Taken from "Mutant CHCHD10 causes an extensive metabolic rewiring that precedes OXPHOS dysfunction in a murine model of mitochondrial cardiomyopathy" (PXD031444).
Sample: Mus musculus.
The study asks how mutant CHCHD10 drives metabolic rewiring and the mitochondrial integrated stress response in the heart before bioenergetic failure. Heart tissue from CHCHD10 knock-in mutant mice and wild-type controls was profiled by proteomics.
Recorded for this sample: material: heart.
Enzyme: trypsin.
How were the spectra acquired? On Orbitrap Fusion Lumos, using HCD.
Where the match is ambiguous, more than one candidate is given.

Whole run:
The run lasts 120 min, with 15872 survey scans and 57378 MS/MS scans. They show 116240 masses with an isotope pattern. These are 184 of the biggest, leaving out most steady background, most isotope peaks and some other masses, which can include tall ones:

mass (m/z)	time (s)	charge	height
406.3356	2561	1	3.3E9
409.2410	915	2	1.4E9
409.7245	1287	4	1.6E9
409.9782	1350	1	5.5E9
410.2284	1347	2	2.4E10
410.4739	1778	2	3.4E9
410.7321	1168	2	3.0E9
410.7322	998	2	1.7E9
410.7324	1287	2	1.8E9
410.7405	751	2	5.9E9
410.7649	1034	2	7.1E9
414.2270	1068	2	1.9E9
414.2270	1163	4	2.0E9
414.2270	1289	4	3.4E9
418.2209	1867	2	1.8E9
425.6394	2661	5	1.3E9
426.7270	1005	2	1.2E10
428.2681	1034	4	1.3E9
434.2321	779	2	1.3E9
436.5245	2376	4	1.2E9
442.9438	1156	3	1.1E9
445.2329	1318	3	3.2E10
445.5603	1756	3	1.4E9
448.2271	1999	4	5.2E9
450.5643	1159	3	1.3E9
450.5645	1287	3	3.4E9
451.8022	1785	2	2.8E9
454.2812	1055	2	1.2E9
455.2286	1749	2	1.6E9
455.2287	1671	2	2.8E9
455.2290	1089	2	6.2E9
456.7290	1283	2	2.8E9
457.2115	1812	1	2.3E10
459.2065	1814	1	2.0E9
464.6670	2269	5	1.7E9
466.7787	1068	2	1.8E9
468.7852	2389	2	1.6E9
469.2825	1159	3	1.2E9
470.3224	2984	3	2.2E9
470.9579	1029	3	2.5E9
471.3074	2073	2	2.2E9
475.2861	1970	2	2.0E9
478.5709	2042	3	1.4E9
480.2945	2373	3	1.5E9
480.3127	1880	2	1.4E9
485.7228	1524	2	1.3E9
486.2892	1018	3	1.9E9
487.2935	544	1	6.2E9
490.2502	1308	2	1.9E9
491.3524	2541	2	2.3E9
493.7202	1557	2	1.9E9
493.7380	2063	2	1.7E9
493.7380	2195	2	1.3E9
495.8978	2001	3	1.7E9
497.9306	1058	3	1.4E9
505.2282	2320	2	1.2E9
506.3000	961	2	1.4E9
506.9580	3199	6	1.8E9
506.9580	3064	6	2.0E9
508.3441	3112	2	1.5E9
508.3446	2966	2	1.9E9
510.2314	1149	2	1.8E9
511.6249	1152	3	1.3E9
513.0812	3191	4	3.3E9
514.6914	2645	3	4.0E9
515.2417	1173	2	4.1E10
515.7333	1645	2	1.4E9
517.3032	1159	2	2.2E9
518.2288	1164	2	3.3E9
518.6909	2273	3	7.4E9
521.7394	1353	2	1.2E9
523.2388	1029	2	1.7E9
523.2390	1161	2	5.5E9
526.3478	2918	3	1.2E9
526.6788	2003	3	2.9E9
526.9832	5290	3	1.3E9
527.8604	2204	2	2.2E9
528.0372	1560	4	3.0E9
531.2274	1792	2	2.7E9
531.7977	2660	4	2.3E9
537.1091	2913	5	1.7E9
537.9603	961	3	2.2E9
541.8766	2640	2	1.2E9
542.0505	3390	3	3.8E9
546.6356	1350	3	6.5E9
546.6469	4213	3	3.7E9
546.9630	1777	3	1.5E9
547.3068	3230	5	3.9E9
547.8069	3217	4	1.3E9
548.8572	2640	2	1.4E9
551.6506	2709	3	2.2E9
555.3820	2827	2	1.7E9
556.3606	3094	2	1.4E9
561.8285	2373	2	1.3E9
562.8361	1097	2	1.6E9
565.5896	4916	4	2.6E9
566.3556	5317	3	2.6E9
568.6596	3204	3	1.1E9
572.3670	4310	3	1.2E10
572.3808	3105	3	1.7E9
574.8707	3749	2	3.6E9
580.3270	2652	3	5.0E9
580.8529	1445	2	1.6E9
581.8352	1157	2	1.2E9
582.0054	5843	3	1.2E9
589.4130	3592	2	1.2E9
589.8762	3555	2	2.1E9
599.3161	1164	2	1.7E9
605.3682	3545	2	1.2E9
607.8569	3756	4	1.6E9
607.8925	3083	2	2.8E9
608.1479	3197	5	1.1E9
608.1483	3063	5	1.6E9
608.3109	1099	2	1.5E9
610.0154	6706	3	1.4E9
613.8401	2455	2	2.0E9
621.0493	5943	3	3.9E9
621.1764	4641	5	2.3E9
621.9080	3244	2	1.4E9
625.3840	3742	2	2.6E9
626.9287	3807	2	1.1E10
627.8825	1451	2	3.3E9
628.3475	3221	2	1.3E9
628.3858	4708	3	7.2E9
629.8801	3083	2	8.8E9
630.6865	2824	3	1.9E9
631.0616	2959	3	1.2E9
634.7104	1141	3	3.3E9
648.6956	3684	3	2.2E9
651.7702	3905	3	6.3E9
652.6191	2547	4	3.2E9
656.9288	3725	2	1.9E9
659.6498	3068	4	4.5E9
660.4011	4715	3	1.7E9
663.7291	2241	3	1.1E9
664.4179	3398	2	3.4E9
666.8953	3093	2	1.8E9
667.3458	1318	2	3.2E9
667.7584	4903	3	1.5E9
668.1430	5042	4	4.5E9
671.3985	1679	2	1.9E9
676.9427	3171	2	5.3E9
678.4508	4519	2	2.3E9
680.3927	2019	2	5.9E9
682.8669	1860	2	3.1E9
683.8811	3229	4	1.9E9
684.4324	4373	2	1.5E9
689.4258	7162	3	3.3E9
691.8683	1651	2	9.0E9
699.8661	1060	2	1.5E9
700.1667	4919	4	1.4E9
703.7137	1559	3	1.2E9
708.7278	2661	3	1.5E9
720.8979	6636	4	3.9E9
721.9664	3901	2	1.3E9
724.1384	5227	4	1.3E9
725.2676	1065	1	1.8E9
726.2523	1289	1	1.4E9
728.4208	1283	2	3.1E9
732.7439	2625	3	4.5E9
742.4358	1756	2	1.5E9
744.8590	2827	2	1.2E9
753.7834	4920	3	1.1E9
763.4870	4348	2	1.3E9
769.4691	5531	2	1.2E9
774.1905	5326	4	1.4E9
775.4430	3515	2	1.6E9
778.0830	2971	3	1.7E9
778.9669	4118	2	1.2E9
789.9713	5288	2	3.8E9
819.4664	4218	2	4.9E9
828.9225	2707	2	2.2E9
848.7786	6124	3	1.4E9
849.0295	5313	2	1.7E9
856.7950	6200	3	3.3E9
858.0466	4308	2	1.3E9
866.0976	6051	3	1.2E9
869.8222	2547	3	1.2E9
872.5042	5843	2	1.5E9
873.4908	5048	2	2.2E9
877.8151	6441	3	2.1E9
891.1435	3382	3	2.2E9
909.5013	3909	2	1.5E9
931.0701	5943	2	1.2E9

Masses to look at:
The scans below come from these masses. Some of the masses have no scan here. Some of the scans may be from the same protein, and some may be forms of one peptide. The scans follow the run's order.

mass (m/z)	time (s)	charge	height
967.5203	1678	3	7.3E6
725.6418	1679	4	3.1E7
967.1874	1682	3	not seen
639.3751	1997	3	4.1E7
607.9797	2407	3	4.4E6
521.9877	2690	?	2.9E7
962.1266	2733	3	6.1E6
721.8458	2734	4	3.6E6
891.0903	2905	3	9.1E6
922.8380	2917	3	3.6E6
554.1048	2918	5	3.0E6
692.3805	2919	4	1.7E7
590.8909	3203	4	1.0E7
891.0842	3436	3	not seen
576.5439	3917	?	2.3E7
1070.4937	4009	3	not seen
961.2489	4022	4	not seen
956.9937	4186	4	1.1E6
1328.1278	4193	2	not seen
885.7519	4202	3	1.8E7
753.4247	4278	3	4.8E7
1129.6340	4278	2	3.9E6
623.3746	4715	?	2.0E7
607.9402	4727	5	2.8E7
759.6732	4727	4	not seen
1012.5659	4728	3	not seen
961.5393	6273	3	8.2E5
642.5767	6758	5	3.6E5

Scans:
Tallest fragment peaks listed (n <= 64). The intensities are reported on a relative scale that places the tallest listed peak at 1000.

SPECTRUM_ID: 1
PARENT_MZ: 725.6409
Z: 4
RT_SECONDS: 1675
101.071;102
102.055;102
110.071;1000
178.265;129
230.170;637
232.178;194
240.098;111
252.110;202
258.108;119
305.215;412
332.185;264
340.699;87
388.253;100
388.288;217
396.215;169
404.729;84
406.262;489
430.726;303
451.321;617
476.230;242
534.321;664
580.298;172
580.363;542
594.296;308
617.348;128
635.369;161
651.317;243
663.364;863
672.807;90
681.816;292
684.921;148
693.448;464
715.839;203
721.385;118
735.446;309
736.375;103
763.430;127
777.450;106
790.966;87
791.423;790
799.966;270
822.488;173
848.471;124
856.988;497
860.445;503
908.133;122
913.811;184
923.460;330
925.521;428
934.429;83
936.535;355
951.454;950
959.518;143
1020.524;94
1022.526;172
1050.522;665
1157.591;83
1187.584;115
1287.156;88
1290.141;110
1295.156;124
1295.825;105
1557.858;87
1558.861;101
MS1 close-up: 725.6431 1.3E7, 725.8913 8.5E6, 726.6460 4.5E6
Potential peptides:
* [TMTpro]-TQEQC[Carbamidomethyl]VHNETK[TMTpro]NELEK[TMTpro] | 0.99
Assignments: 101.07: imm Q; 102.06: imm E; 110.07: imm H; 240.10: int QE-H2O; 252.11: int HN; 258.11: int QE; 305.22: cleaved tag; 406.26: b1; 451.32: y1; 534.32: b2; 580.36: y2; 594.30: b7^2+; 617.35: y10^3+; 635.37: a3; 651.32: b8^2+; 663.36: b3; 684.92: y6^2+; 693.45: y3; 715.84: b9^2+; 721.39: precursor-NH3^4+; 735.45: y7^2+; 736.38: b13^3+; 763.43: a4; 790.97: y8-H2O^2+; 791.42: b4; 799.97: y8^2+; 822.49: y4; 848.47: y9-NH3^2+; 856.99: y9^2+; 923.46: a5; 925.52: y10^2+; 934.43: b5-NH3; 936.54: y5; 951.45: b5; 1022.53: a6; 1050.52: b6; 1187.58: b7

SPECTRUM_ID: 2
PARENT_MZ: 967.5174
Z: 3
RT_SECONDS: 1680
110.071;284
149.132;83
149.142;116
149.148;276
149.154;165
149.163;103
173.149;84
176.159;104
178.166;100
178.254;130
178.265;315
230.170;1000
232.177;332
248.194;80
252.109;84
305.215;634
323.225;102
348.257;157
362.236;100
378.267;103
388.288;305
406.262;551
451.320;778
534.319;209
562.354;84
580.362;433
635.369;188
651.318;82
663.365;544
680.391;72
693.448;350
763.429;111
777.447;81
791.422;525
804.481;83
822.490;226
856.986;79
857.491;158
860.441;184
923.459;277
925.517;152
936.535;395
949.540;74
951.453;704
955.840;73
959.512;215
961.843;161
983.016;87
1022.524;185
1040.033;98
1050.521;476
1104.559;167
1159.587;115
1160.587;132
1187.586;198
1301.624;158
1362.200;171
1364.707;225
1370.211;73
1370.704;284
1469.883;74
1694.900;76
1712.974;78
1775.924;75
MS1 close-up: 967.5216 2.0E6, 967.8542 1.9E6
Potential peptides:
* [TMTpro]-TQEQC[Carbamidomethyl]VHNETK[TMTpro]NELEK[TMTpro] selected as M+1 | 0.99
Assignments: 110.07: imm H; 252.11: int HN; 305.22: cleaved tag; 378.27: a1; 406.26: b1; 451.32: y1; 534.32: b2; 562.35: y2-H2O; 580.36: y2; 635.37: a3; 651.32: b8^2+; 663.37: b3; 693.45: y3; 763.43: a4; 777.45: int NETK[TMTpro]; 791.42: b4; 804.48: y4-H2O; 822.49: y4; 856.99: y9^2+; 857.49: y9^2+ M+1; 923.46: a5; 925.52: y10^2+; 936.54: y5; 951.45: b5; 1022.52: a6; 1050.52: b6; 1159.59: a7; 1160.59: b14^2+; 1187.59: b7; 1301.62: b8; 1469.88: y7; 1712.97: y9

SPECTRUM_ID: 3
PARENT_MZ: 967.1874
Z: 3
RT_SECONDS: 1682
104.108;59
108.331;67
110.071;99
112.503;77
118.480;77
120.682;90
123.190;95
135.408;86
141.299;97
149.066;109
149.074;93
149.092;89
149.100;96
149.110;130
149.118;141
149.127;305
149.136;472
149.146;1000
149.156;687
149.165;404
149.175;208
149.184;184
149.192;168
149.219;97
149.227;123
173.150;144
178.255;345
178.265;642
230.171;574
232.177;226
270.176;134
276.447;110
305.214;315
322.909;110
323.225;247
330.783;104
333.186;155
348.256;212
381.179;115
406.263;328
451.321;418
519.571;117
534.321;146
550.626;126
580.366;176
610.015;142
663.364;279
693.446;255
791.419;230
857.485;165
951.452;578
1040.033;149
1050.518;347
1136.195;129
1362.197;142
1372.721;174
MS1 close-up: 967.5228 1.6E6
The same neutral mass as scan 1, at another charge and at about the same time. Shared peaks include scan 1's b2, b3, b4, b5, b6, y1, y2 and y3.
Potential peptides:
* [TMTpro]-TQEQC[Carbamidomethyl]VHNETK[TMTpro]NELEK[TMTpro] | 0.99
Assignments: 110.07: imm H; 305.21: cleaved tag; 406.26: b1; 451.32: y1; 534.32: b2; 580.37: y2; 663.36: b3; 693.45: y3; 791.42: b4; 951.45: b5; 1050.52: b6

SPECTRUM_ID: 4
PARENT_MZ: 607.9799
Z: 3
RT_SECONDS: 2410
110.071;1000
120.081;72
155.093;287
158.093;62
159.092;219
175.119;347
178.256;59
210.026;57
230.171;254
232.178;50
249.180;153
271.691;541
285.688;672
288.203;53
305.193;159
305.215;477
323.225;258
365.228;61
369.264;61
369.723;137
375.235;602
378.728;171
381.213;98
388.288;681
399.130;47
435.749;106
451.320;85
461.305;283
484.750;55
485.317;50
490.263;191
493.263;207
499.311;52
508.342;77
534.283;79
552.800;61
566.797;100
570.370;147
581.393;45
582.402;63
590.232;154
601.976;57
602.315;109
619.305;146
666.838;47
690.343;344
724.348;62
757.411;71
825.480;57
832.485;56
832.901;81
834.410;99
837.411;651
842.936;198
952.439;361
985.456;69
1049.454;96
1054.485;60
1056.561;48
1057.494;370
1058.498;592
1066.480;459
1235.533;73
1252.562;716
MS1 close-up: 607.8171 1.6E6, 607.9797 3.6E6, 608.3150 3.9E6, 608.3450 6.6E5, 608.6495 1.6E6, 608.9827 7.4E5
Potential peptides:
* HK[TMTpro]WNDFAEDSLR | 0.99
Assignments: 110.07: imm H; 120.08: imm F; 158.09: y1-NH3; 159.09: imm W; 175.12: y1; 285.69: b2^2+; 288.20: y2; 305.22: cleaved tag; 369.72: b3-H2O^2+; 375.24: y3; 378.73: b3^2+; 435.75: b4^2+; 484.75: b5-NH3^2+; 490.26: y4; 493.26: b5^2+; 566.80: b6^2+; 570.37: b2; 601.98: precursor-H2O^3+; 602.32: b7^2+; 619.31: y5; 666.84: b8^2+; 690.34: y6; 724.35: b9^2+; 837.41: y7; 842.94: y11^2+; 952.44: y8; 1049.45: y9-NH3; 1066.48: y9; 1235.53: y10-NH3; 1252.56: y10

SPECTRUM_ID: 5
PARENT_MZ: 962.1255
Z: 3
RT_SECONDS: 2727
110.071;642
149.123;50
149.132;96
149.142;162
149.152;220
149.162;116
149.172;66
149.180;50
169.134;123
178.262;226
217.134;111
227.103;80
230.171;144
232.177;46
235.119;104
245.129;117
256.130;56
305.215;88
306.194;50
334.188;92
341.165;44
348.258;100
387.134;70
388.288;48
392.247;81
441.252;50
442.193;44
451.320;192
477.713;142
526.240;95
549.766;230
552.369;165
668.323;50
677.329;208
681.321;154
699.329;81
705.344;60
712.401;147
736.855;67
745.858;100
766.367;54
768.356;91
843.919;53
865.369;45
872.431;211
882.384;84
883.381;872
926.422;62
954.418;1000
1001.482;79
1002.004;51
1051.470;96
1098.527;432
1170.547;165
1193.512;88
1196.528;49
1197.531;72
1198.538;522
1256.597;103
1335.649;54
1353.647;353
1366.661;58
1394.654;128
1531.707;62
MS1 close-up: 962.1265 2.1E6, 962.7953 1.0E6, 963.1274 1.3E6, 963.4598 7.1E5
Potential peptides:
* [TMTpro]-SC[Carbamidomethyl]ESDAPFPVHPGTPEC[Carbamidomethyl]C[Carbamidomethyl]TK[TMTpro] | 0.99
Assignments: 110.07: imm H; 217.13: int PF-CO; 227.10: int PE; 235.12: int HP; 245.13: int PF; 256.13: int PGT; 305.22: cleaved tag; 334.19: int PVH; 387.13: int PEC[Carbamidomethyl]; 392.25: b1; 441.25: int PFPV; 451.32: y1; 549.77: y6^2+; 552.37: y2; 668.32: y9-H2O^2+; 677.33: y9^2+; 681.32: b3; 712.40: y3; 736.86: y10-H2O^2+; 745.86: y10^2+; 766.37: b11^2+; 768.36: b4; 843.92: y12^2+; 865.37: b5-H2O; 872.43: y4; 883.38: b5; 926.42: a6; 954.42: b6; 1001.48: y5; 1051.47: b7; 1098.53: y6; 1170.55: a8; 1198.54: b8; 1256.60: y8; 1335.65: y9-H2O; 1353.65: y9; 1366.66: a10; 1394.65: b10; 1531.71: b11

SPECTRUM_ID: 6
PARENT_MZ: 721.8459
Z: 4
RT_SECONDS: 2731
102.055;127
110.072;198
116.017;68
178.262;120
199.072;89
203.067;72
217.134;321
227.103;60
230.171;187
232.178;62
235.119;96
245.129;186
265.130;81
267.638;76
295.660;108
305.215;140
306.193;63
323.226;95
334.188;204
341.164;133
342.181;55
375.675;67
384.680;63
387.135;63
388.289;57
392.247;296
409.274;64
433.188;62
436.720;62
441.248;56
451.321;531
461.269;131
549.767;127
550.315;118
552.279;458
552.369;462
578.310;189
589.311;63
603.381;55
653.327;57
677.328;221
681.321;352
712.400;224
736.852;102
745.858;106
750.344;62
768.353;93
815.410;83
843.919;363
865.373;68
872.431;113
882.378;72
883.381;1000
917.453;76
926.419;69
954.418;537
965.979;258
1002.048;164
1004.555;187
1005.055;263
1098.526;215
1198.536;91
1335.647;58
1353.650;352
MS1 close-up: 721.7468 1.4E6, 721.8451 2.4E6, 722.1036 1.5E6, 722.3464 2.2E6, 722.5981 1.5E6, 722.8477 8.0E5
The same neutral mass as scan 5, at another charge and at about the same time. Shared peaks include that scan's y3, y4, y6, y6^2+, y9, y9^2+, y10^2+ and y12^2+.
Potential peptides:
* [TMTpro]-SC[Carbamidomethyl]ESDAPFPVHPGTPEC[Carbamidomethyl]C[Carbamidomethyl]TK[TMTpro] | 0.99
Assignments: 102.06: imm E; 110.07: imm H; 203.07: int SD; 217.13: int PF-CO; 227.10: int PE; 235.12: int HP; 245.13: int PF; 305.22: cleaved tag; 334.19: int PVH; 342.18: int PFP; 387.14: int PEC[Carbamidomethyl]; 392.25: b1; 436.72: y4^2+; 441.25: int PFPV; 451.32: y1; 549.77: y6^2+; 552.28: b2; 552.37: y2; 578.31: int PFPVH; 589.31: int PVHPGT; 653.33: a3; 677.33: y9^2+; 681.32: b3; 712.40: y3; 736.85: y10-H2O^2+; 745.86: y10^2+; 750.34: b4-H2O; 768.35: b4; 843.92: y12^2+; 865.37: b5-H2O; 872.43: y4; 883.38: b5; 917.45: y13^2+; 926.42: a6; 954.42: b6; 965.98: y14^2+; 1098.53: y6; 1198.54: b8; 1335.65: y9-H2O; 1353.65: y9

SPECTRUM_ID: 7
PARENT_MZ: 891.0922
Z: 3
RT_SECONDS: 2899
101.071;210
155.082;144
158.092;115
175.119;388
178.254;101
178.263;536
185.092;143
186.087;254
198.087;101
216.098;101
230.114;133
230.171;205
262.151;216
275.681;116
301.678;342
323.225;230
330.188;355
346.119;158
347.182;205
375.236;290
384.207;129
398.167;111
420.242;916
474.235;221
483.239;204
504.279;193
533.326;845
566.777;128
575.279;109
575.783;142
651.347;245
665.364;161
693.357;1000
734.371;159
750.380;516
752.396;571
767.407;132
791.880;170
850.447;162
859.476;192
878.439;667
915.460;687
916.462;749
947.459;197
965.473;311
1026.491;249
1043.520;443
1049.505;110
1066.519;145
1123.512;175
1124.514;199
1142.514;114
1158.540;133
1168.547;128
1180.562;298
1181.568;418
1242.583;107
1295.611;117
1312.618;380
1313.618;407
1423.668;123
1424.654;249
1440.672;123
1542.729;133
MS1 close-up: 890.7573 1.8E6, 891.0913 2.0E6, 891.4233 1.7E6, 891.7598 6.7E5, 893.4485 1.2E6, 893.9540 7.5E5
Potential peptides:
* [TMTpro]-DLC[Carbamidomethyl]GQSTTQAM[Oxidation]DQYTFELSR | 0.90
Assignments: 101.07: imm Q; 158.09: y1-NH3; 175.12: y1; 186.09: int GQ; 198.09: int QS-H2O; 216.10: int QS; 230.11: int TQ; 262.15: y2; 346.12: int C[Carbamidomethyl]GQ; 375.24: y3; 420.24: b1; 504.28: y4; 533.33: b2; 651.35: y5; 665.36: a3; 693.36: b3; 750.38: b4; 752.40: y6; 850.45: a5; 878.44: b5; 915.46: y7; 916.46: y7 M+1; 947.46: b6-H2O; 965.47: b6; 1026.49: y8-NH3; 1043.52: y8; 1066.52: b7; 1158.54: y9; 1312.62: y11-CH4SO; 1313.62: y11-CH4SO M+1; 1440.67: y12-CH4SO

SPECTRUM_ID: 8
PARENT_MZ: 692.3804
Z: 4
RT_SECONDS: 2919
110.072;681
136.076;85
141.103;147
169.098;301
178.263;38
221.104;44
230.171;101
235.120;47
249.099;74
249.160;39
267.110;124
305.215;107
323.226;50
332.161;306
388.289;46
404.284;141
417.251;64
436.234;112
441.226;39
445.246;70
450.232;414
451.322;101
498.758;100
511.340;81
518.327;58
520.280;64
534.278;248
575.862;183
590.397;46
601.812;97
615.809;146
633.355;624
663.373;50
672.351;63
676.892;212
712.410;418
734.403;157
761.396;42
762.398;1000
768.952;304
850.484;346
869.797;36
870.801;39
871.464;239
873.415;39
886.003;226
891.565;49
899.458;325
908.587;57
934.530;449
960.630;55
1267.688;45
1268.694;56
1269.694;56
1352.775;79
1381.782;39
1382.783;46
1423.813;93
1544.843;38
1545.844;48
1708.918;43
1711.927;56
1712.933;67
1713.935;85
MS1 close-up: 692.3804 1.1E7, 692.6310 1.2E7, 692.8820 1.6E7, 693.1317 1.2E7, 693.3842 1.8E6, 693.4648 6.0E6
Potential peptides:
* [TMTpro]-VNDEHPAYLASDEITTVRK[TMTpro] | 0.99
Assignments: 110.07: imm H; 136.08: imm Y; 141.10: int PA-CO; 169.10: int PA; 235.12: int HP; 249.10: int EH-H2O; 267.11: int EH; 305.22: cleaved tag; 332.16: int PAY; 404.28: b1; 441.23: b5-H2O^2+; 445.25: int PAYL; 450.23: b5^2+; 451.32: y1; 498.76: b6^2+; 511.34: y6^2+; 518.33: b2; 534.28: b7^2+; 575.86: y7^2+; 590.40: y2-NH3; 615.81: b8^2+; 633.36: b3; 672.35: b9^2+; 676.89: y9^2+; 712.41: y10^2+; 734.40: a4; 762.40: b4; 768.95: y11^2+; 850.48: y12^2+; 871.46: a5; 873.42: b13^2+; 886.00: y13^2+; 891.57: y5-NH3; 899.46: b5; 908.59: y5; 934.53: y14^2+; 1352.78: y9; 1423.81: y10

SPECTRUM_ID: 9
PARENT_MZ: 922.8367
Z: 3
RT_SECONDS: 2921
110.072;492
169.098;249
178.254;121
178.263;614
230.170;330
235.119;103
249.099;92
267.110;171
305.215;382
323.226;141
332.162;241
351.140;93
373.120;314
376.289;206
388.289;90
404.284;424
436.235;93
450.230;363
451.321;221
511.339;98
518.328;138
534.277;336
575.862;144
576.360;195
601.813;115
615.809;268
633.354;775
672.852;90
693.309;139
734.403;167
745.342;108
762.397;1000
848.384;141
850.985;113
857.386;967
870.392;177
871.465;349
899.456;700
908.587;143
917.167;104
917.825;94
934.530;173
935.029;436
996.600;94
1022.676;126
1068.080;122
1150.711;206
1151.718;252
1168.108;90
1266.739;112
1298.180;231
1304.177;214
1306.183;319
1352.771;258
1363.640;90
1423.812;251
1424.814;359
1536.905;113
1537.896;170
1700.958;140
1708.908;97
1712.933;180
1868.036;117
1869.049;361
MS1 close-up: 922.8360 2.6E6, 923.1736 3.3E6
The same neutral mass as scan 8, at another charge and at about the same time. Shared peaks include that scan's b8^2+, y1, y5, y6^2+, y7^2+, y9, y10 and y14^2+.
Potential peptides:
* [TMTpro]-VNDEHPAYLASDEITTVRK[TMTpro] | 0.99
Assignments: 110.07: imm H; 169.10: int PA; 235.12: int HP; 249.10: int EH-H2O; 267.11: int EH; 305.22: cleaved tag; 332.16: int PAY; 376.29: a1; 404.28: b1; 450.23: b5^2+; 451.32: y1; 511.34: y6^2+; 518.33: b2; 534.28: b7^2+; 575.86: y7^2+; 576.36: y7^2+ M+1; 615.81: b8^2+; 633.35: b3; 734.40: a4; 762.40: b4; 871.47: a5; 899.46: b5; 908.59: y5; 917.17: precursor-NH3^3+; 934.53: y14^2+; 1150.71: y7; 1151.72: y7 M+1; 1352.77: y9; 1423.81: y10; 1424.81: y10 M+1; 1536.91: y11; 1537.90: y11 M+1; 1868.04: y14

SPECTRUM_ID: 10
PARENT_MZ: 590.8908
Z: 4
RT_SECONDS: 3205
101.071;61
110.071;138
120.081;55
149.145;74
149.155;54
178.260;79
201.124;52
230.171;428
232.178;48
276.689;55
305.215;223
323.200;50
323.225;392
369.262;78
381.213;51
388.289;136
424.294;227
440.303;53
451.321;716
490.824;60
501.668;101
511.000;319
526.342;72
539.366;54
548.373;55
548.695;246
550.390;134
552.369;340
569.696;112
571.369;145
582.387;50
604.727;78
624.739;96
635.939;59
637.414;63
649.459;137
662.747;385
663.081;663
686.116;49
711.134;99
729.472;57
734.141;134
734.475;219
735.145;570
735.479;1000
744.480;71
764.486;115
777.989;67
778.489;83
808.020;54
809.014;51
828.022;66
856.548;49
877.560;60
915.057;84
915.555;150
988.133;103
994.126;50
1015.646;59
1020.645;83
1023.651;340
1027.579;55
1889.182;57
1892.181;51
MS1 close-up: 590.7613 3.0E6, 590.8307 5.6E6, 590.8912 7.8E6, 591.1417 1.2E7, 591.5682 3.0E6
Potential peptides:
* [TMTpro]-K[TMTpro]AATALK[TMTpro]DVVK[TMTpro] | 0.99
Assignments: 305.22: cleaved tag; 369.26: b1^2+; 440.30: b3^2+; 451.32: y1; 490.82: b4^2+; 526.34: b5^2+; 550.39: y2; 571.37: b8^3+; 637.41: b10^3+; 649.46: y3; 764.49: y4; 856.55: b8^2+

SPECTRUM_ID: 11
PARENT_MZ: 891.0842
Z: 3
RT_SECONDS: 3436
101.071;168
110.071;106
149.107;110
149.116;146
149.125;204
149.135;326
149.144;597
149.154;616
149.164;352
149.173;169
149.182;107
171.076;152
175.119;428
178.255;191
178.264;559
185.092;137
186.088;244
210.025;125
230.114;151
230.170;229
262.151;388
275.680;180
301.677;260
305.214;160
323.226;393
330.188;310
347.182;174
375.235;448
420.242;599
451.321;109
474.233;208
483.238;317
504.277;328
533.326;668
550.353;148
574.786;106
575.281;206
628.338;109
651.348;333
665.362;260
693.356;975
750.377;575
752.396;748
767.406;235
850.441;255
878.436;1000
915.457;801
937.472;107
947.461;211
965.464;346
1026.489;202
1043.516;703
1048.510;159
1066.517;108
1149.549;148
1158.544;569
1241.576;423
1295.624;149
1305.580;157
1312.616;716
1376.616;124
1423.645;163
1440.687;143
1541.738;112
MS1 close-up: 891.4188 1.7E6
The same precursor as scan 7, but 9 min later. Recurring here: scan 7's y2, y3, y4, y5, y6, y7, y8 and y9.
Potential peptides:
* [TMTpro]-DLC[Carbamidomethyl]GQSTTQAM[Oxidation]DQYTFELSR | 0.99
Assignments: 101.07: imm Q; 175.12: y1; 186.09: int GQ; 230.11: int TQ; 262.15: y2; 305.21: cleaved tag; 375.24: y3; 420.24: b1; 504.28: y4; 533.33: b2; 651.35: y5; 665.36: a3; 693.36: b3; 750.38: b4; 752.40: y6; 850.44: a5; 878.44: b5; 915.46: y7; 937.47: a6; 947.46: b6-H2O; 965.46: b6; 1026.49: y8-NH3; 1043.52: y8; 1048.51: b7-H2O; 1066.52: b7; 1149.55: b8-H2O; 1158.54: y9; 1241.58: y10-CH4SO; 1295.62: b9; 1305.58: y10; 1312.62: y11-CH4SO; 1376.62: y11

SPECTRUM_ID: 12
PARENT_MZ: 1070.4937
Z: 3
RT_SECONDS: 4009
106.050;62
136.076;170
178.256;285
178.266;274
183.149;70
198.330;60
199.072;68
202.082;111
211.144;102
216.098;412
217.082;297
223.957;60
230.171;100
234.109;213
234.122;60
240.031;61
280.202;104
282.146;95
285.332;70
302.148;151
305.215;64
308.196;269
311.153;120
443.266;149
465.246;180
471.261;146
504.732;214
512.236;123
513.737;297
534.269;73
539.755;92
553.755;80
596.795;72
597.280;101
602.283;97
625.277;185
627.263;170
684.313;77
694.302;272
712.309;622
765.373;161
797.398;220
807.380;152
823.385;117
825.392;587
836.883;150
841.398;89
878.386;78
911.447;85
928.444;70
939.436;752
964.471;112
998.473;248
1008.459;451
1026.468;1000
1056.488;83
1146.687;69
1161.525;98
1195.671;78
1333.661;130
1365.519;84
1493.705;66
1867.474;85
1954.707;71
Potential peptides:
* [TMTpro]-C[Carbamidomethyl]C[Carbamidomethyl]SINSPPLYC[Carbamidomethyl]SSQIDAEM[Oxidation]IDTLQS | 0.90
Assignments: 106.05: y1; 136.08: imm Y; 183.15: int PL-CO; 202.08: int NS; 211.14: int PL; 216.10: y2-H2O; 217.08: y2-NH3; 234.11: y2; 282.15: int SPP; 305.22: cleaved tag; 308.20: int PPL; 465.25: b1; 471.26: int PPLY; 597.28: a2; 625.28: b2; 684.31: a3; 694.30: b3-H2O; 712.31: b3; 797.40: a4; 807.38: b4-H2O; 823.39: y7; 825.39: b4; 911.45: a5; 939.44: b5; 998.47: a6; 1008.46: b6-H2O; 1026.47: b6; 1333.66: b9

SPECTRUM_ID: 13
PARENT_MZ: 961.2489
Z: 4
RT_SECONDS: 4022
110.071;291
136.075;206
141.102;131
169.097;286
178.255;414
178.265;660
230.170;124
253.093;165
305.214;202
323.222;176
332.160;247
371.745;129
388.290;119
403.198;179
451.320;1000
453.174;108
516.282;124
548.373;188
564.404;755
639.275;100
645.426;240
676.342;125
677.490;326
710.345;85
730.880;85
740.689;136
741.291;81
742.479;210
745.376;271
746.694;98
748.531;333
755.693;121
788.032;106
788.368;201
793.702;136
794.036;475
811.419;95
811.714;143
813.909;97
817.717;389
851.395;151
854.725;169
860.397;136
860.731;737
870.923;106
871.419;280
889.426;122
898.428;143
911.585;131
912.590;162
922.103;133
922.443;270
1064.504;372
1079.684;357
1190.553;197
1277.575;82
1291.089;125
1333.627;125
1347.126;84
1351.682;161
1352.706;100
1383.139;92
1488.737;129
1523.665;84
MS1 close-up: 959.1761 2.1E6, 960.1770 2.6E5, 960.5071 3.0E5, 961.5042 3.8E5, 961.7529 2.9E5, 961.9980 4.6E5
Potential peptides:
* [TMTpro]-QFRDEELEHHDTGLDHDAELAPAYALLK[TMTpro] | 0.90
Assignments: 110.07: imm H; 136.08: imm Y; 305.21: cleaved tag; 332.16: int PAY; 403.20: int APAY; 451.32: y1; 453.17: int HDAE; 516.28: int PAYAL; 564.40: y2; 676.34: b8^2+; 677.49: y3; 748.53: y4; 793.70: b17^3+; 860.40: b19^3+; 870.92: b11^2+; 911.59: y5; 1079.68: y7; 1351.68: b8; 1488.74: b9

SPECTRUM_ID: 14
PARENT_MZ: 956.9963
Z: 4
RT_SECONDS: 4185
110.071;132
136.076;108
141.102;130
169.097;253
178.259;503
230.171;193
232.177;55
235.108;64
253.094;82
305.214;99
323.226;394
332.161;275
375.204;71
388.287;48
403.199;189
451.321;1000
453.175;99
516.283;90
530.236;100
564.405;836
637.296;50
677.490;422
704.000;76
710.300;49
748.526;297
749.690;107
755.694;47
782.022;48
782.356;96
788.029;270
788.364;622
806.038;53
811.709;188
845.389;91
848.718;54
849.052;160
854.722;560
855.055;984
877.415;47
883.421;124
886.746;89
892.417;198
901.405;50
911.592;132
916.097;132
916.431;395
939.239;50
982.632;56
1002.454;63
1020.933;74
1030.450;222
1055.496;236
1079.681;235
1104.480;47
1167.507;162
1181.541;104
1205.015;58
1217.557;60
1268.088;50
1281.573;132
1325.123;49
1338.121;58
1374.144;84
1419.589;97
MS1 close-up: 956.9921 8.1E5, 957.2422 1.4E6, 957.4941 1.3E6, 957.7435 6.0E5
Potential peptides:
* [TMTpro]-Q[Ammonia-loss]FRDEELEHHDTGLDHDAELAPAYALLK[TMTpro] | 0.30
* another sequence or form | 0.70
Assignments: 110.07: imm H; 136.08: imm Y; 141.10: int AP-CO; 169.10: int AP; 235.11: int AY; 253.09: int HD; 305.21: cleaved tag; 332.16: int PAY; 403.20: int APAY; 451.32: y1; 453.18: int HDAE; 516.28: int PAYAL; 564.41: y2; 677.49: y3; 704.00: b15^3+; 748.53: y4; 749.69: b16^3+; 788.03: b17^3+; 788.36: b17^3+ M+1; 811.71: b18^3+; 854.72: b19^3+; 855.06: b19^3+ M+1; 892.42: b20^3+; 911.59: y5; 916.10: b21^3+; 916.43: b21^3+ M+1; 982.63: y6; 1055.50: b15^2+; 1079.68: y7; 1181.54: b17^2+; 1281.57: b19^2+; 1338.12: b20^2+

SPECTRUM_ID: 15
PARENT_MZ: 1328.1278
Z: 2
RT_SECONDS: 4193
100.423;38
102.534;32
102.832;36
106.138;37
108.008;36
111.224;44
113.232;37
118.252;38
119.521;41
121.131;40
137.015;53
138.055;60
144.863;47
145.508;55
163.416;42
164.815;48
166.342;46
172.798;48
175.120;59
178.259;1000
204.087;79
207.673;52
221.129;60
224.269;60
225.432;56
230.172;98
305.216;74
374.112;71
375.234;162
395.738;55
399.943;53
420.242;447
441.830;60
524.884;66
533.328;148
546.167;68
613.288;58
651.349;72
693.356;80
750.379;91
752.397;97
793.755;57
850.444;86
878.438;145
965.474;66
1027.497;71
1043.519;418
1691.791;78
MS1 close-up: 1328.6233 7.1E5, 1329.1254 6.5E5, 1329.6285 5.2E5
Compared with scan 11, the neutral mass is about 15.99 Da lighter. Shared peaks include that scan's b4, b5, b6, y1, y3, y5, y6 and y8.
Potential peptides:
* [TMTpro]-DLC[Carbamidomethyl]GQSTTQAMDQYTFELSR | 0.99
Assignments: 175.12: y1; 305.22: cleaved tag; 375.23: y3; 420.24: b1; 533.33: b2; 651.35: y5; 693.36: b3; 750.38: b4; 752.40: y6; 850.44: a5; 878.44: b5; 965.47: b6; 1043.52: y8

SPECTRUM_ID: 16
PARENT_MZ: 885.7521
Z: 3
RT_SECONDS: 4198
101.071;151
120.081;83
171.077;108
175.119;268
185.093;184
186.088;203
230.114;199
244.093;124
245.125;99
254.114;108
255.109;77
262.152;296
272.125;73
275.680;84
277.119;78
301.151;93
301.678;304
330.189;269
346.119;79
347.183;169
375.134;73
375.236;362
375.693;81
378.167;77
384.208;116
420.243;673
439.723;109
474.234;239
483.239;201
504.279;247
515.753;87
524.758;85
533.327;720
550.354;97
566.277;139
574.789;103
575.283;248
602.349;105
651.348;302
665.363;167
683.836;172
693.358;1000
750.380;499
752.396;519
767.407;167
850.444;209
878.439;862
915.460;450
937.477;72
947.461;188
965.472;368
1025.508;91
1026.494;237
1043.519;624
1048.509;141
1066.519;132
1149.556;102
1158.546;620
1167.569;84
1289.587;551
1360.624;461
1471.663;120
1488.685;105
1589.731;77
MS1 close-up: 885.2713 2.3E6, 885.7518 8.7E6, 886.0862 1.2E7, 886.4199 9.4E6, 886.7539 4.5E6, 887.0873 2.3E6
Same neutral mass as scan 15, at another charge and at about the same time. Recurring here: scan 15's b4, b5, b6, y1, y3, y5, y6 and y8.
Potential peptides:
* [TMTpro]-DLC[Carbamidomethyl]GQSTTQAMDQYTFELSR | 0.99
Assignments: 101.07: imm Q; 120.08: imm F; 175.12: y1; 186.09: int GQ; 230.11: int TQ; 244.09: int DQ; 245.13: y2-NH3; 262.15: y2; 277.12: int FE; 301.15: int TQA; 346.12: int C[Carbamidomethyl]GQ; 375.13: int MDQ; 375.24: y3; 378.17: int TFE; 420.24: b1; 504.28: y4; 533.33: b2; 651.35: y5; 665.36: a3; 693.36: b3; 750.38: b4; 752.40: y6; 850.44: a5; 878.44: b5; 915.46: y7; 937.48: a6; 947.46: b6-H2O; 965.47: b6; 1025.51: y8-H2O; 1026.49: y8-NH3; 1043.52: y8; 1048.51: b7-H2O; 1066.52: b7; 1149.56: b8-H2O; 1158.55: y9; 1167.57: b8; 1289.59: y10; 1360.62: y11; 1471.66: y12-NH3; 1488.69: y12; 1589.73: y13

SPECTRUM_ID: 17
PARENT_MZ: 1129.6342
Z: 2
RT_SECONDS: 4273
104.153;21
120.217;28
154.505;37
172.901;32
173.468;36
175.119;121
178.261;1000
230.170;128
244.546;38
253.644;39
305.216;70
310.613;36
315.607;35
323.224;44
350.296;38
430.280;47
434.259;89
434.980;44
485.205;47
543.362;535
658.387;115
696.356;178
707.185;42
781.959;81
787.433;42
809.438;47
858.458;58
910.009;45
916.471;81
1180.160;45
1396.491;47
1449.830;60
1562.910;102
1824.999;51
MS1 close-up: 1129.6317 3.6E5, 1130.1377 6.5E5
Potential peptides:
* [TMTpro]-EFDLTK[TMTpro]EEDLAALR | 0.99
Assignments: 175.12: y1; 305.22: cleaved tag; 430.28: y4; 434.26: b1; 543.36: y5; 658.39: y6; 696.36: b3; 781.96: y11^2+; 787.43: y7; 809.44: b4; 858.46: b9^2+; 916.47: y8; 1449.83: y10; 1562.91: y11; 1825.00: y13

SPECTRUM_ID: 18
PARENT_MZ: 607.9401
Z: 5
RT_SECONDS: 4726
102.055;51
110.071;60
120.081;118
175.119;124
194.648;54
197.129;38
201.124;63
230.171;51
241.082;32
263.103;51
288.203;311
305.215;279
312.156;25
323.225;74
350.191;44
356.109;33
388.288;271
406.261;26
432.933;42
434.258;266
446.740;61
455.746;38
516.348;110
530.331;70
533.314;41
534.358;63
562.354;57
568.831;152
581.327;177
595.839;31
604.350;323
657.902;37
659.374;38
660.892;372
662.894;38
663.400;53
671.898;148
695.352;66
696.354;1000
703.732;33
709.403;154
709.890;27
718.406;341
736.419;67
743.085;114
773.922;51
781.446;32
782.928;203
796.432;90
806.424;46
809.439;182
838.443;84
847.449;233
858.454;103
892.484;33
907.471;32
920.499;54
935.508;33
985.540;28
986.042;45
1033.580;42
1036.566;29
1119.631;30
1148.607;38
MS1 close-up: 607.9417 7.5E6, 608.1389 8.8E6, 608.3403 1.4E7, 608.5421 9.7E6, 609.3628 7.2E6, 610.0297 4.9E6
Against scan 17, the neutral mass is about 777.41 Da heavier. Recurring here: scan 17's b1, b3, b4, b9^2+ and y1.
Potential peptides:
* [TMTpro]-EFDLTK[TMTpro]EEDLAALRHEIELR | 0.99
Assignments: 102.06: imm E; 110.07: imm H; 120.08: imm F; 175.12: y1; 263.10: int FD; 288.20: y2; 305.22: cleaved tag; 406.26: a1; 434.26: b1; 516.35: int TK[TMTpro]-H2O; 530.33: y4; 533.31: y8^2+; 534.36: int TK[TMTpro]; 562.35: int K[TMTpro]E; 568.83: y9^2+; 581.33: b2; 595.84: y10-NH3^2+; 604.35: y10^2+; 659.37: y5; 660.89: y11^2+; 662.89: b6-H2O^2+; 663.40: int TK[TMTpro]E; 671.90: b6^2+; 696.35: b3; 709.40: y15^3+; 709.89: y12-NH3^2+; 718.41: y12^2+; 736.42: b7^2+; 743.09: y16^3+; 773.92: y13-H2O^2+; 781.45: a4; 782.93: y13^2+; 796.43: y6; 806.42: int K[TMTpro]EED; 809.44: b4; 838.44: y14-H2O^2+; 847.45: y14^2+; 858.45: b9^2+; 935.51: y7-NH3; 986.04: b12^2+; 1033.58: b13-H2O^2+; 1119.63: y9-NH3

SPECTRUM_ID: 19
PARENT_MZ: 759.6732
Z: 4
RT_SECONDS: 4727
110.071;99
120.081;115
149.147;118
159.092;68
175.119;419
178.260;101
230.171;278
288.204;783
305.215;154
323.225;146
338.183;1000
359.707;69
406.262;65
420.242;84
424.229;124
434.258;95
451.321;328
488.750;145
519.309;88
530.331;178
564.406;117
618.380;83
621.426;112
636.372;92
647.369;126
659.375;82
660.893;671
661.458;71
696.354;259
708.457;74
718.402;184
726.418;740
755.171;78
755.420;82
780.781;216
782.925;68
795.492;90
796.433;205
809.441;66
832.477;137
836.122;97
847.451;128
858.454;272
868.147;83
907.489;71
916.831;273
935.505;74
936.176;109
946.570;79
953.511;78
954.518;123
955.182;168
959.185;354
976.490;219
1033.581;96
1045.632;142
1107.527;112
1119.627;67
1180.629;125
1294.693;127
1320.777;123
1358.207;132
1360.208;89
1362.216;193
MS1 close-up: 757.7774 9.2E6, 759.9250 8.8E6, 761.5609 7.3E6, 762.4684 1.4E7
Same neutral mass as scan 18, in a different charge state and at about the same time. Shared peaks include that scan's y2, y4, y5, y6, y11^2+, y12^2+, y13^2+ and y14^2+.
Potential peptides:
* [TMTpro]-EFDLTK[TMTpro]EEDLAALRHEIELR | 0.99
Assignments: 110.07: imm H; 120.08: imm F; 175.12: y1; 288.20: y2; 305.22: cleaved tag; 406.26: a1; 434.26: b1; 530.33: y4; 659.38: y5; 660.89: y11^2+; 696.35: b3; 718.40: y12^2+; 755.17: precursor-H2O^4+; 755.42: precursor-NH3^4+; 780.78: y17^3+; 782.93: y13^2+; 796.43: y6; 809.44: b4; 836.12: b16^3+; 847.45: y14^2+; 858.45: b9^2+; 868.15: y19^3+; 916.83: b18^3+; 935.51: y7-NH3; 954.52: b19^3+; 1119.63: y9-NH3; 1320.78: y11

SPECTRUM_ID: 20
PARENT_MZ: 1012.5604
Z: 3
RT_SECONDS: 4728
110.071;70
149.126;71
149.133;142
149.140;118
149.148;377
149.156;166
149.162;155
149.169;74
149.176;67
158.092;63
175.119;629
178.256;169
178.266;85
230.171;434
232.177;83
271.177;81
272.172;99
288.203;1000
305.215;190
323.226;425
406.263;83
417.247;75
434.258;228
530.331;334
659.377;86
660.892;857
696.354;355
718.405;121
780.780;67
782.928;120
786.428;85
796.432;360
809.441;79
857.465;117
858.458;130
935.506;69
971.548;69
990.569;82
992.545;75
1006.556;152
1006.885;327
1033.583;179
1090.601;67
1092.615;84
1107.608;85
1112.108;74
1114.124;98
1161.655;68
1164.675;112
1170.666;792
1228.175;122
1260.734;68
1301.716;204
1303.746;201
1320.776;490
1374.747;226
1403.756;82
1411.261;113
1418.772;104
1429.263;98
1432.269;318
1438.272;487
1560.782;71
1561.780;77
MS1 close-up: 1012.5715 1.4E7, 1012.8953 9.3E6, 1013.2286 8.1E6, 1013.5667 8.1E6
Same neutral mass as scan 19, at another charge and at about the same time. Recurring here: scan 19's y4, y5, y6, y11, y11^2+, y12^2+, y13^2+ and y17^3+.
Potential peptides:
* [TMTpro]-EFDLTK[TMTpro]EEDLAALRHEIELR | 0.99
Assignments: 110.07: imm H; 158.09: y1-NH3; 175.12: y1; 271.18: y2-NH3; 288.20: y2; 305.22: cleaved tag; 406.26: a1; 417.25: y3; 434.26: b1; 530.33: y4; 659.38: y5; 660.89: y11^2+; 696.35: b3; 718.41: y12^2+; 780.78: y17^3+; 782.93: y13^2+; 796.43: y6; 809.44: b4; 858.46: b9^2+; 935.51: y7-NH3; 1006.56: precursor-H2O^3+; 1006.89: precursor-NH3^3+; 1112.11: b14-NH3^2+; 1114.12: y16^2+; 1161.66: y17-H2O^2+; 1170.67: y17^2+; 1228.18: y18^2+; 1301.72: y19^2+; 1303.75: y11-NH3; 1320.78: y11; 1374.75: b18^2+; 1418.77: y12-NH3

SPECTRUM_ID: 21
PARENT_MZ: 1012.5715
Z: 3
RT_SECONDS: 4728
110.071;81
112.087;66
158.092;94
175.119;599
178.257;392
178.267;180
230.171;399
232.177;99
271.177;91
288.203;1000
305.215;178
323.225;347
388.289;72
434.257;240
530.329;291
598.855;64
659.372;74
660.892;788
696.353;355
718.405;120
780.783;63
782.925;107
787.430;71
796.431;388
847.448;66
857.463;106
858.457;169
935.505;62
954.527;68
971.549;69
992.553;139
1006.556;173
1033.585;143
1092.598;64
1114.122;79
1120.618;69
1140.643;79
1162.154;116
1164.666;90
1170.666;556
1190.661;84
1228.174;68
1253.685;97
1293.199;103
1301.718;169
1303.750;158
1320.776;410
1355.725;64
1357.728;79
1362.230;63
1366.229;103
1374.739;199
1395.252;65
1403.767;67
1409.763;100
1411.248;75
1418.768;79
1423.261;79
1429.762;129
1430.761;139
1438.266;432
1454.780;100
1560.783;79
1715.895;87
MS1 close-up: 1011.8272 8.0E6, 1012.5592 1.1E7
The same neutral mass as scan 18, at another charge and at about the same time. Shared peaks include that scan's y2, y4, y5, y6, y11^2+, y12^2+, y13^2+ and y14^2+.
Potential peptides:
* [TMTpro]-EFDLTK[TMTpro]EEDLAALRHEIELR | 0.90
Assignments: 110.07: imm H; 112.09: imm R-NH3; 158.09: y1-NH3; 175.12: y1; 271.18: y2-NH3; 288.20: y2; 305.22: cleaved tag; 434.26: b1; 530.33: y4; 659.37: y5; 660.89: y11^2+; 696.35: b3; 718.41: y12^2+; 780.78: y17^3+; 782.93: y13^2+; 796.43: y6; 847.45: y14^2+; 858.46: b9^2+; 935.51: y7-NH3; 1006.56: precursor-H2O^3+; 1114.12: y16^2+; 1120.62: b14^2+; 1162.15: y17-NH3^2+; 1170.67: y17^2+; 1190.66: y10-NH3; 1228.17: y18^2+; 1253.69: b16^2+; 1293.20: y19-NH3^2+; 1301.72: y19^2+; 1303.75: y11-NH3; 1320.78: y11; 1366.23: b18-NH3^2+; 1374.74: b18^2+; 1418.77: y12-NH3; 1715.90: b9

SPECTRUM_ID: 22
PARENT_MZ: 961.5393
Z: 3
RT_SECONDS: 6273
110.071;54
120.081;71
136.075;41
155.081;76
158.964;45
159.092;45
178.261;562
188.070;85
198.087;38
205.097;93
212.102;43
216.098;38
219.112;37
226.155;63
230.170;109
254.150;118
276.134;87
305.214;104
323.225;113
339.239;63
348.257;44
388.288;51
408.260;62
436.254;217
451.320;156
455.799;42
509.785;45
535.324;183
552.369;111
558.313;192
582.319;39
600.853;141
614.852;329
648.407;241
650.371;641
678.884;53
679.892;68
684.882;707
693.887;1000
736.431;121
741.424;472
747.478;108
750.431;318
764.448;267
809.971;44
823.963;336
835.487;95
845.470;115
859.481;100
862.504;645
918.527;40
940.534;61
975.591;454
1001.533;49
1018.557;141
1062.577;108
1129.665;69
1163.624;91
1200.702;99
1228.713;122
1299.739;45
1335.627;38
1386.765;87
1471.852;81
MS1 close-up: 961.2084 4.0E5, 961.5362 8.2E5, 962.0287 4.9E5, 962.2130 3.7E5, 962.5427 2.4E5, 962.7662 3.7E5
Potential peptides:
* [TMTpro]-MVLVDLPGVINTVTSGM[Oxidation]APDTK[TMTpro] | 0.99
Assignments: 254.15: int PGV; 305.21: cleaved tag; 408.26: a1; 436.25: b1; 451.32: y1; 535.32: b2; 552.37: y2; 648.41: b3; 650.37: y3-NH3; 747.48: b4; 764.45: y4; 835.49: y5; 862.50: b5; 918.53: y6-CH4SO; 975.59: b6; 1062.58: y8-CH4SO; 1129.67: b8; 1163.62: y9-CH4SO

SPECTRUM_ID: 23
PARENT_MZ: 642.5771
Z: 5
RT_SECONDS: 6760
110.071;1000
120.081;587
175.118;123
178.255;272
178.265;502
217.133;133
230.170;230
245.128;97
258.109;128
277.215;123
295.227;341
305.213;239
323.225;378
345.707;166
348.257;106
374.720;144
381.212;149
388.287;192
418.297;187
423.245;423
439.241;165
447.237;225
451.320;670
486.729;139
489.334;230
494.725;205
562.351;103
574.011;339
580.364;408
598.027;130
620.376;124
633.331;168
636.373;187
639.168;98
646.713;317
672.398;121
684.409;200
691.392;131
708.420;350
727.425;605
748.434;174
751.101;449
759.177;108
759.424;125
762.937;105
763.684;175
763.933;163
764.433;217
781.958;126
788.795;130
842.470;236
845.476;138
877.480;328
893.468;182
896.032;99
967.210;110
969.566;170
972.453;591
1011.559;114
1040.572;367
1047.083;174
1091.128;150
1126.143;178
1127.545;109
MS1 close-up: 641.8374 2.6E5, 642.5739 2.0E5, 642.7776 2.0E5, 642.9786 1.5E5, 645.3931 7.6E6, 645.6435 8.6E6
Potential peptides:
* [TMTpro]-VREIQEK[TMTpro]LDAFIEALHQEK[TMTpro] | 0.99
Assignments: 110.07: imm H; 120.08: imm F; 258.11: int QE; 305.21: cleaved tag; 345.71: y3-H2O^2+; 423.25: y4^2+; 451.32: y1; 562.35: y2-H2O; 574.01: b9^3+; 580.36: y2; 636.37: y8^2+; 639.17: precursor-NH3^5+; 646.71: b11^3+; 672.40: b3-NH3; 684.41: b12^3+; 691.39: y3-NH3; 708.42: y3; 727.43: b13^3+; 751.10: b14^3+; 788.80: b15^3+; 845.48: y4; 896.03: b10^2+; 969.57: b11^2+; 1126.14: b14^2+

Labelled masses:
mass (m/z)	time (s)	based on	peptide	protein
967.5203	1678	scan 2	[TMTpro]-TQEQC[Carbamidomethyl]VHNETK[TMTpro]NELEK[TMTpro] selected as M+1	Opa1
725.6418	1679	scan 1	[TMTpro]-TQEQC[Carbamidomethyl]VHNETK[TMTpro]NELEK[TMTpro]	Opa1
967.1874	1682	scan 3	[TMTpro]-TQEQC[Carbamidomethyl]VHNETK[TMTpro]NELEK[TMTpro]	Opa1
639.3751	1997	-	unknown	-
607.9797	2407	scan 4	HK[TMTpro]WNDFAEDSLR	Opa1
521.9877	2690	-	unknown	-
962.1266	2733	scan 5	[TMTpro]-SC[Carbamidomethyl]ESDAPFPVHPGTPEC[Carbamidomethyl]C[Carbamidomethyl]TK[TMTpro]	Gc
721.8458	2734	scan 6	[TMTpro]-SC[Carbamidomethyl]ESDAPFPVHPGTPEC[Carbamidomethyl]C[Carbamidomethyl]TK[TMTpro]	Gc
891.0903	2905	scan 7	[TMTpro]-DLC[Carbamidomethyl]GQSTTQAM[Oxidation]DQYTFELSR	Gc
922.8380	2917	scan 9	[TMTpro]-VNDEHPAYLASDEITTVRK[TMTpro]	Opa1
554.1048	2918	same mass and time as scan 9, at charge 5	[TMTpro]-VNDEHPAYLASDEITTVRK[TMTpro]	Opa1
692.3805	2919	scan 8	[TMTpro]-VNDEHPAYLASDEITTVRK[TMTpro]	Opa1
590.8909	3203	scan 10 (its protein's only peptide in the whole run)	[TMTpro]-K[TMTpro]AATALK[TMTpro]DVVK[TMTpro]	Pdia6 (rests on one peptide)
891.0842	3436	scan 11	[TMTpro]-DLC[Carbamidomethyl]GQSTTQAM[Oxidation]DQYTFELSR	Gc
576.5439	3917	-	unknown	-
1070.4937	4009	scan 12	[TMTpro]-C[Carbamidomethyl]C[Carbamidomethyl]SINSPPLYC[Carbamidomethyl]SSQIDAEM[Oxidation]IDTLQS	Gc
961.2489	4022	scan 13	[TMTpro]-QFRDEELEHHDTGLDHDAELAPAYALLK[TMTpro]	Coq7
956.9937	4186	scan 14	[TMTpro]-Q[Ammonia-loss]FRDEELEHHDTGLDHDAELAPAYALLK[TMTpro] (only a guess)	Coq7, if the peptide is right
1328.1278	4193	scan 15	[TMTpro]-DLC[Carbamidomethyl]GQSTTQAMDQYTFELSR	Gc
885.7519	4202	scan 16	[TMTpro]-DLC[Carbamidomethyl]GQSTTQAMDQYTFELSR	Gc
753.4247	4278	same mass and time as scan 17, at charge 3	[TMTpro]-EFDLTK[TMTpro]EEDLAALR	Opa1
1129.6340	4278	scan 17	[TMTpro]-EFDLTK[TMTpro]EEDLAALR	Opa1
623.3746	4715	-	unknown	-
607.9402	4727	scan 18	[TMTpro]-EFDLTK[TMTpro]EEDLAALRHEIELR	Opa1
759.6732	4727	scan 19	[TMTpro]-EFDLTK[TMTpro]EEDLAALRHEIELR	Opa1
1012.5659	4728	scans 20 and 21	[TMTpro]-EFDLTK[TMTpro]EEDLAALRHEIELR	Opa1
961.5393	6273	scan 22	[TMTpro]-MVLVDLPGVINTVTSGM[Oxidation]APDTK[TMTpro]	Opa1
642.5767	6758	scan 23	[TMTpro]-VREIQEK[TMTpro]LDAFIEALHQEK[TMTpro]	Opa1

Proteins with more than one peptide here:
- Scans 1, 2, 3, 4, 8, 9, 17, 18, 19, 20, 21, 22 and 23: 7 peptides of Dynamin-like GTPase OPA1, mitochondrial (Opa1, P58281). These scans cover residues 347-366, 394-415, 712-723, 782-797, 801-819 and 942-960 of its 960 residues.
- Scans 5, 6, 7, 11, 12, 15 and 16: 3 peptides of Vitamin D-binding protein (Gc, P21614). These scans cover residues 95-114, 333-352 and 452-476 of its 476 residues.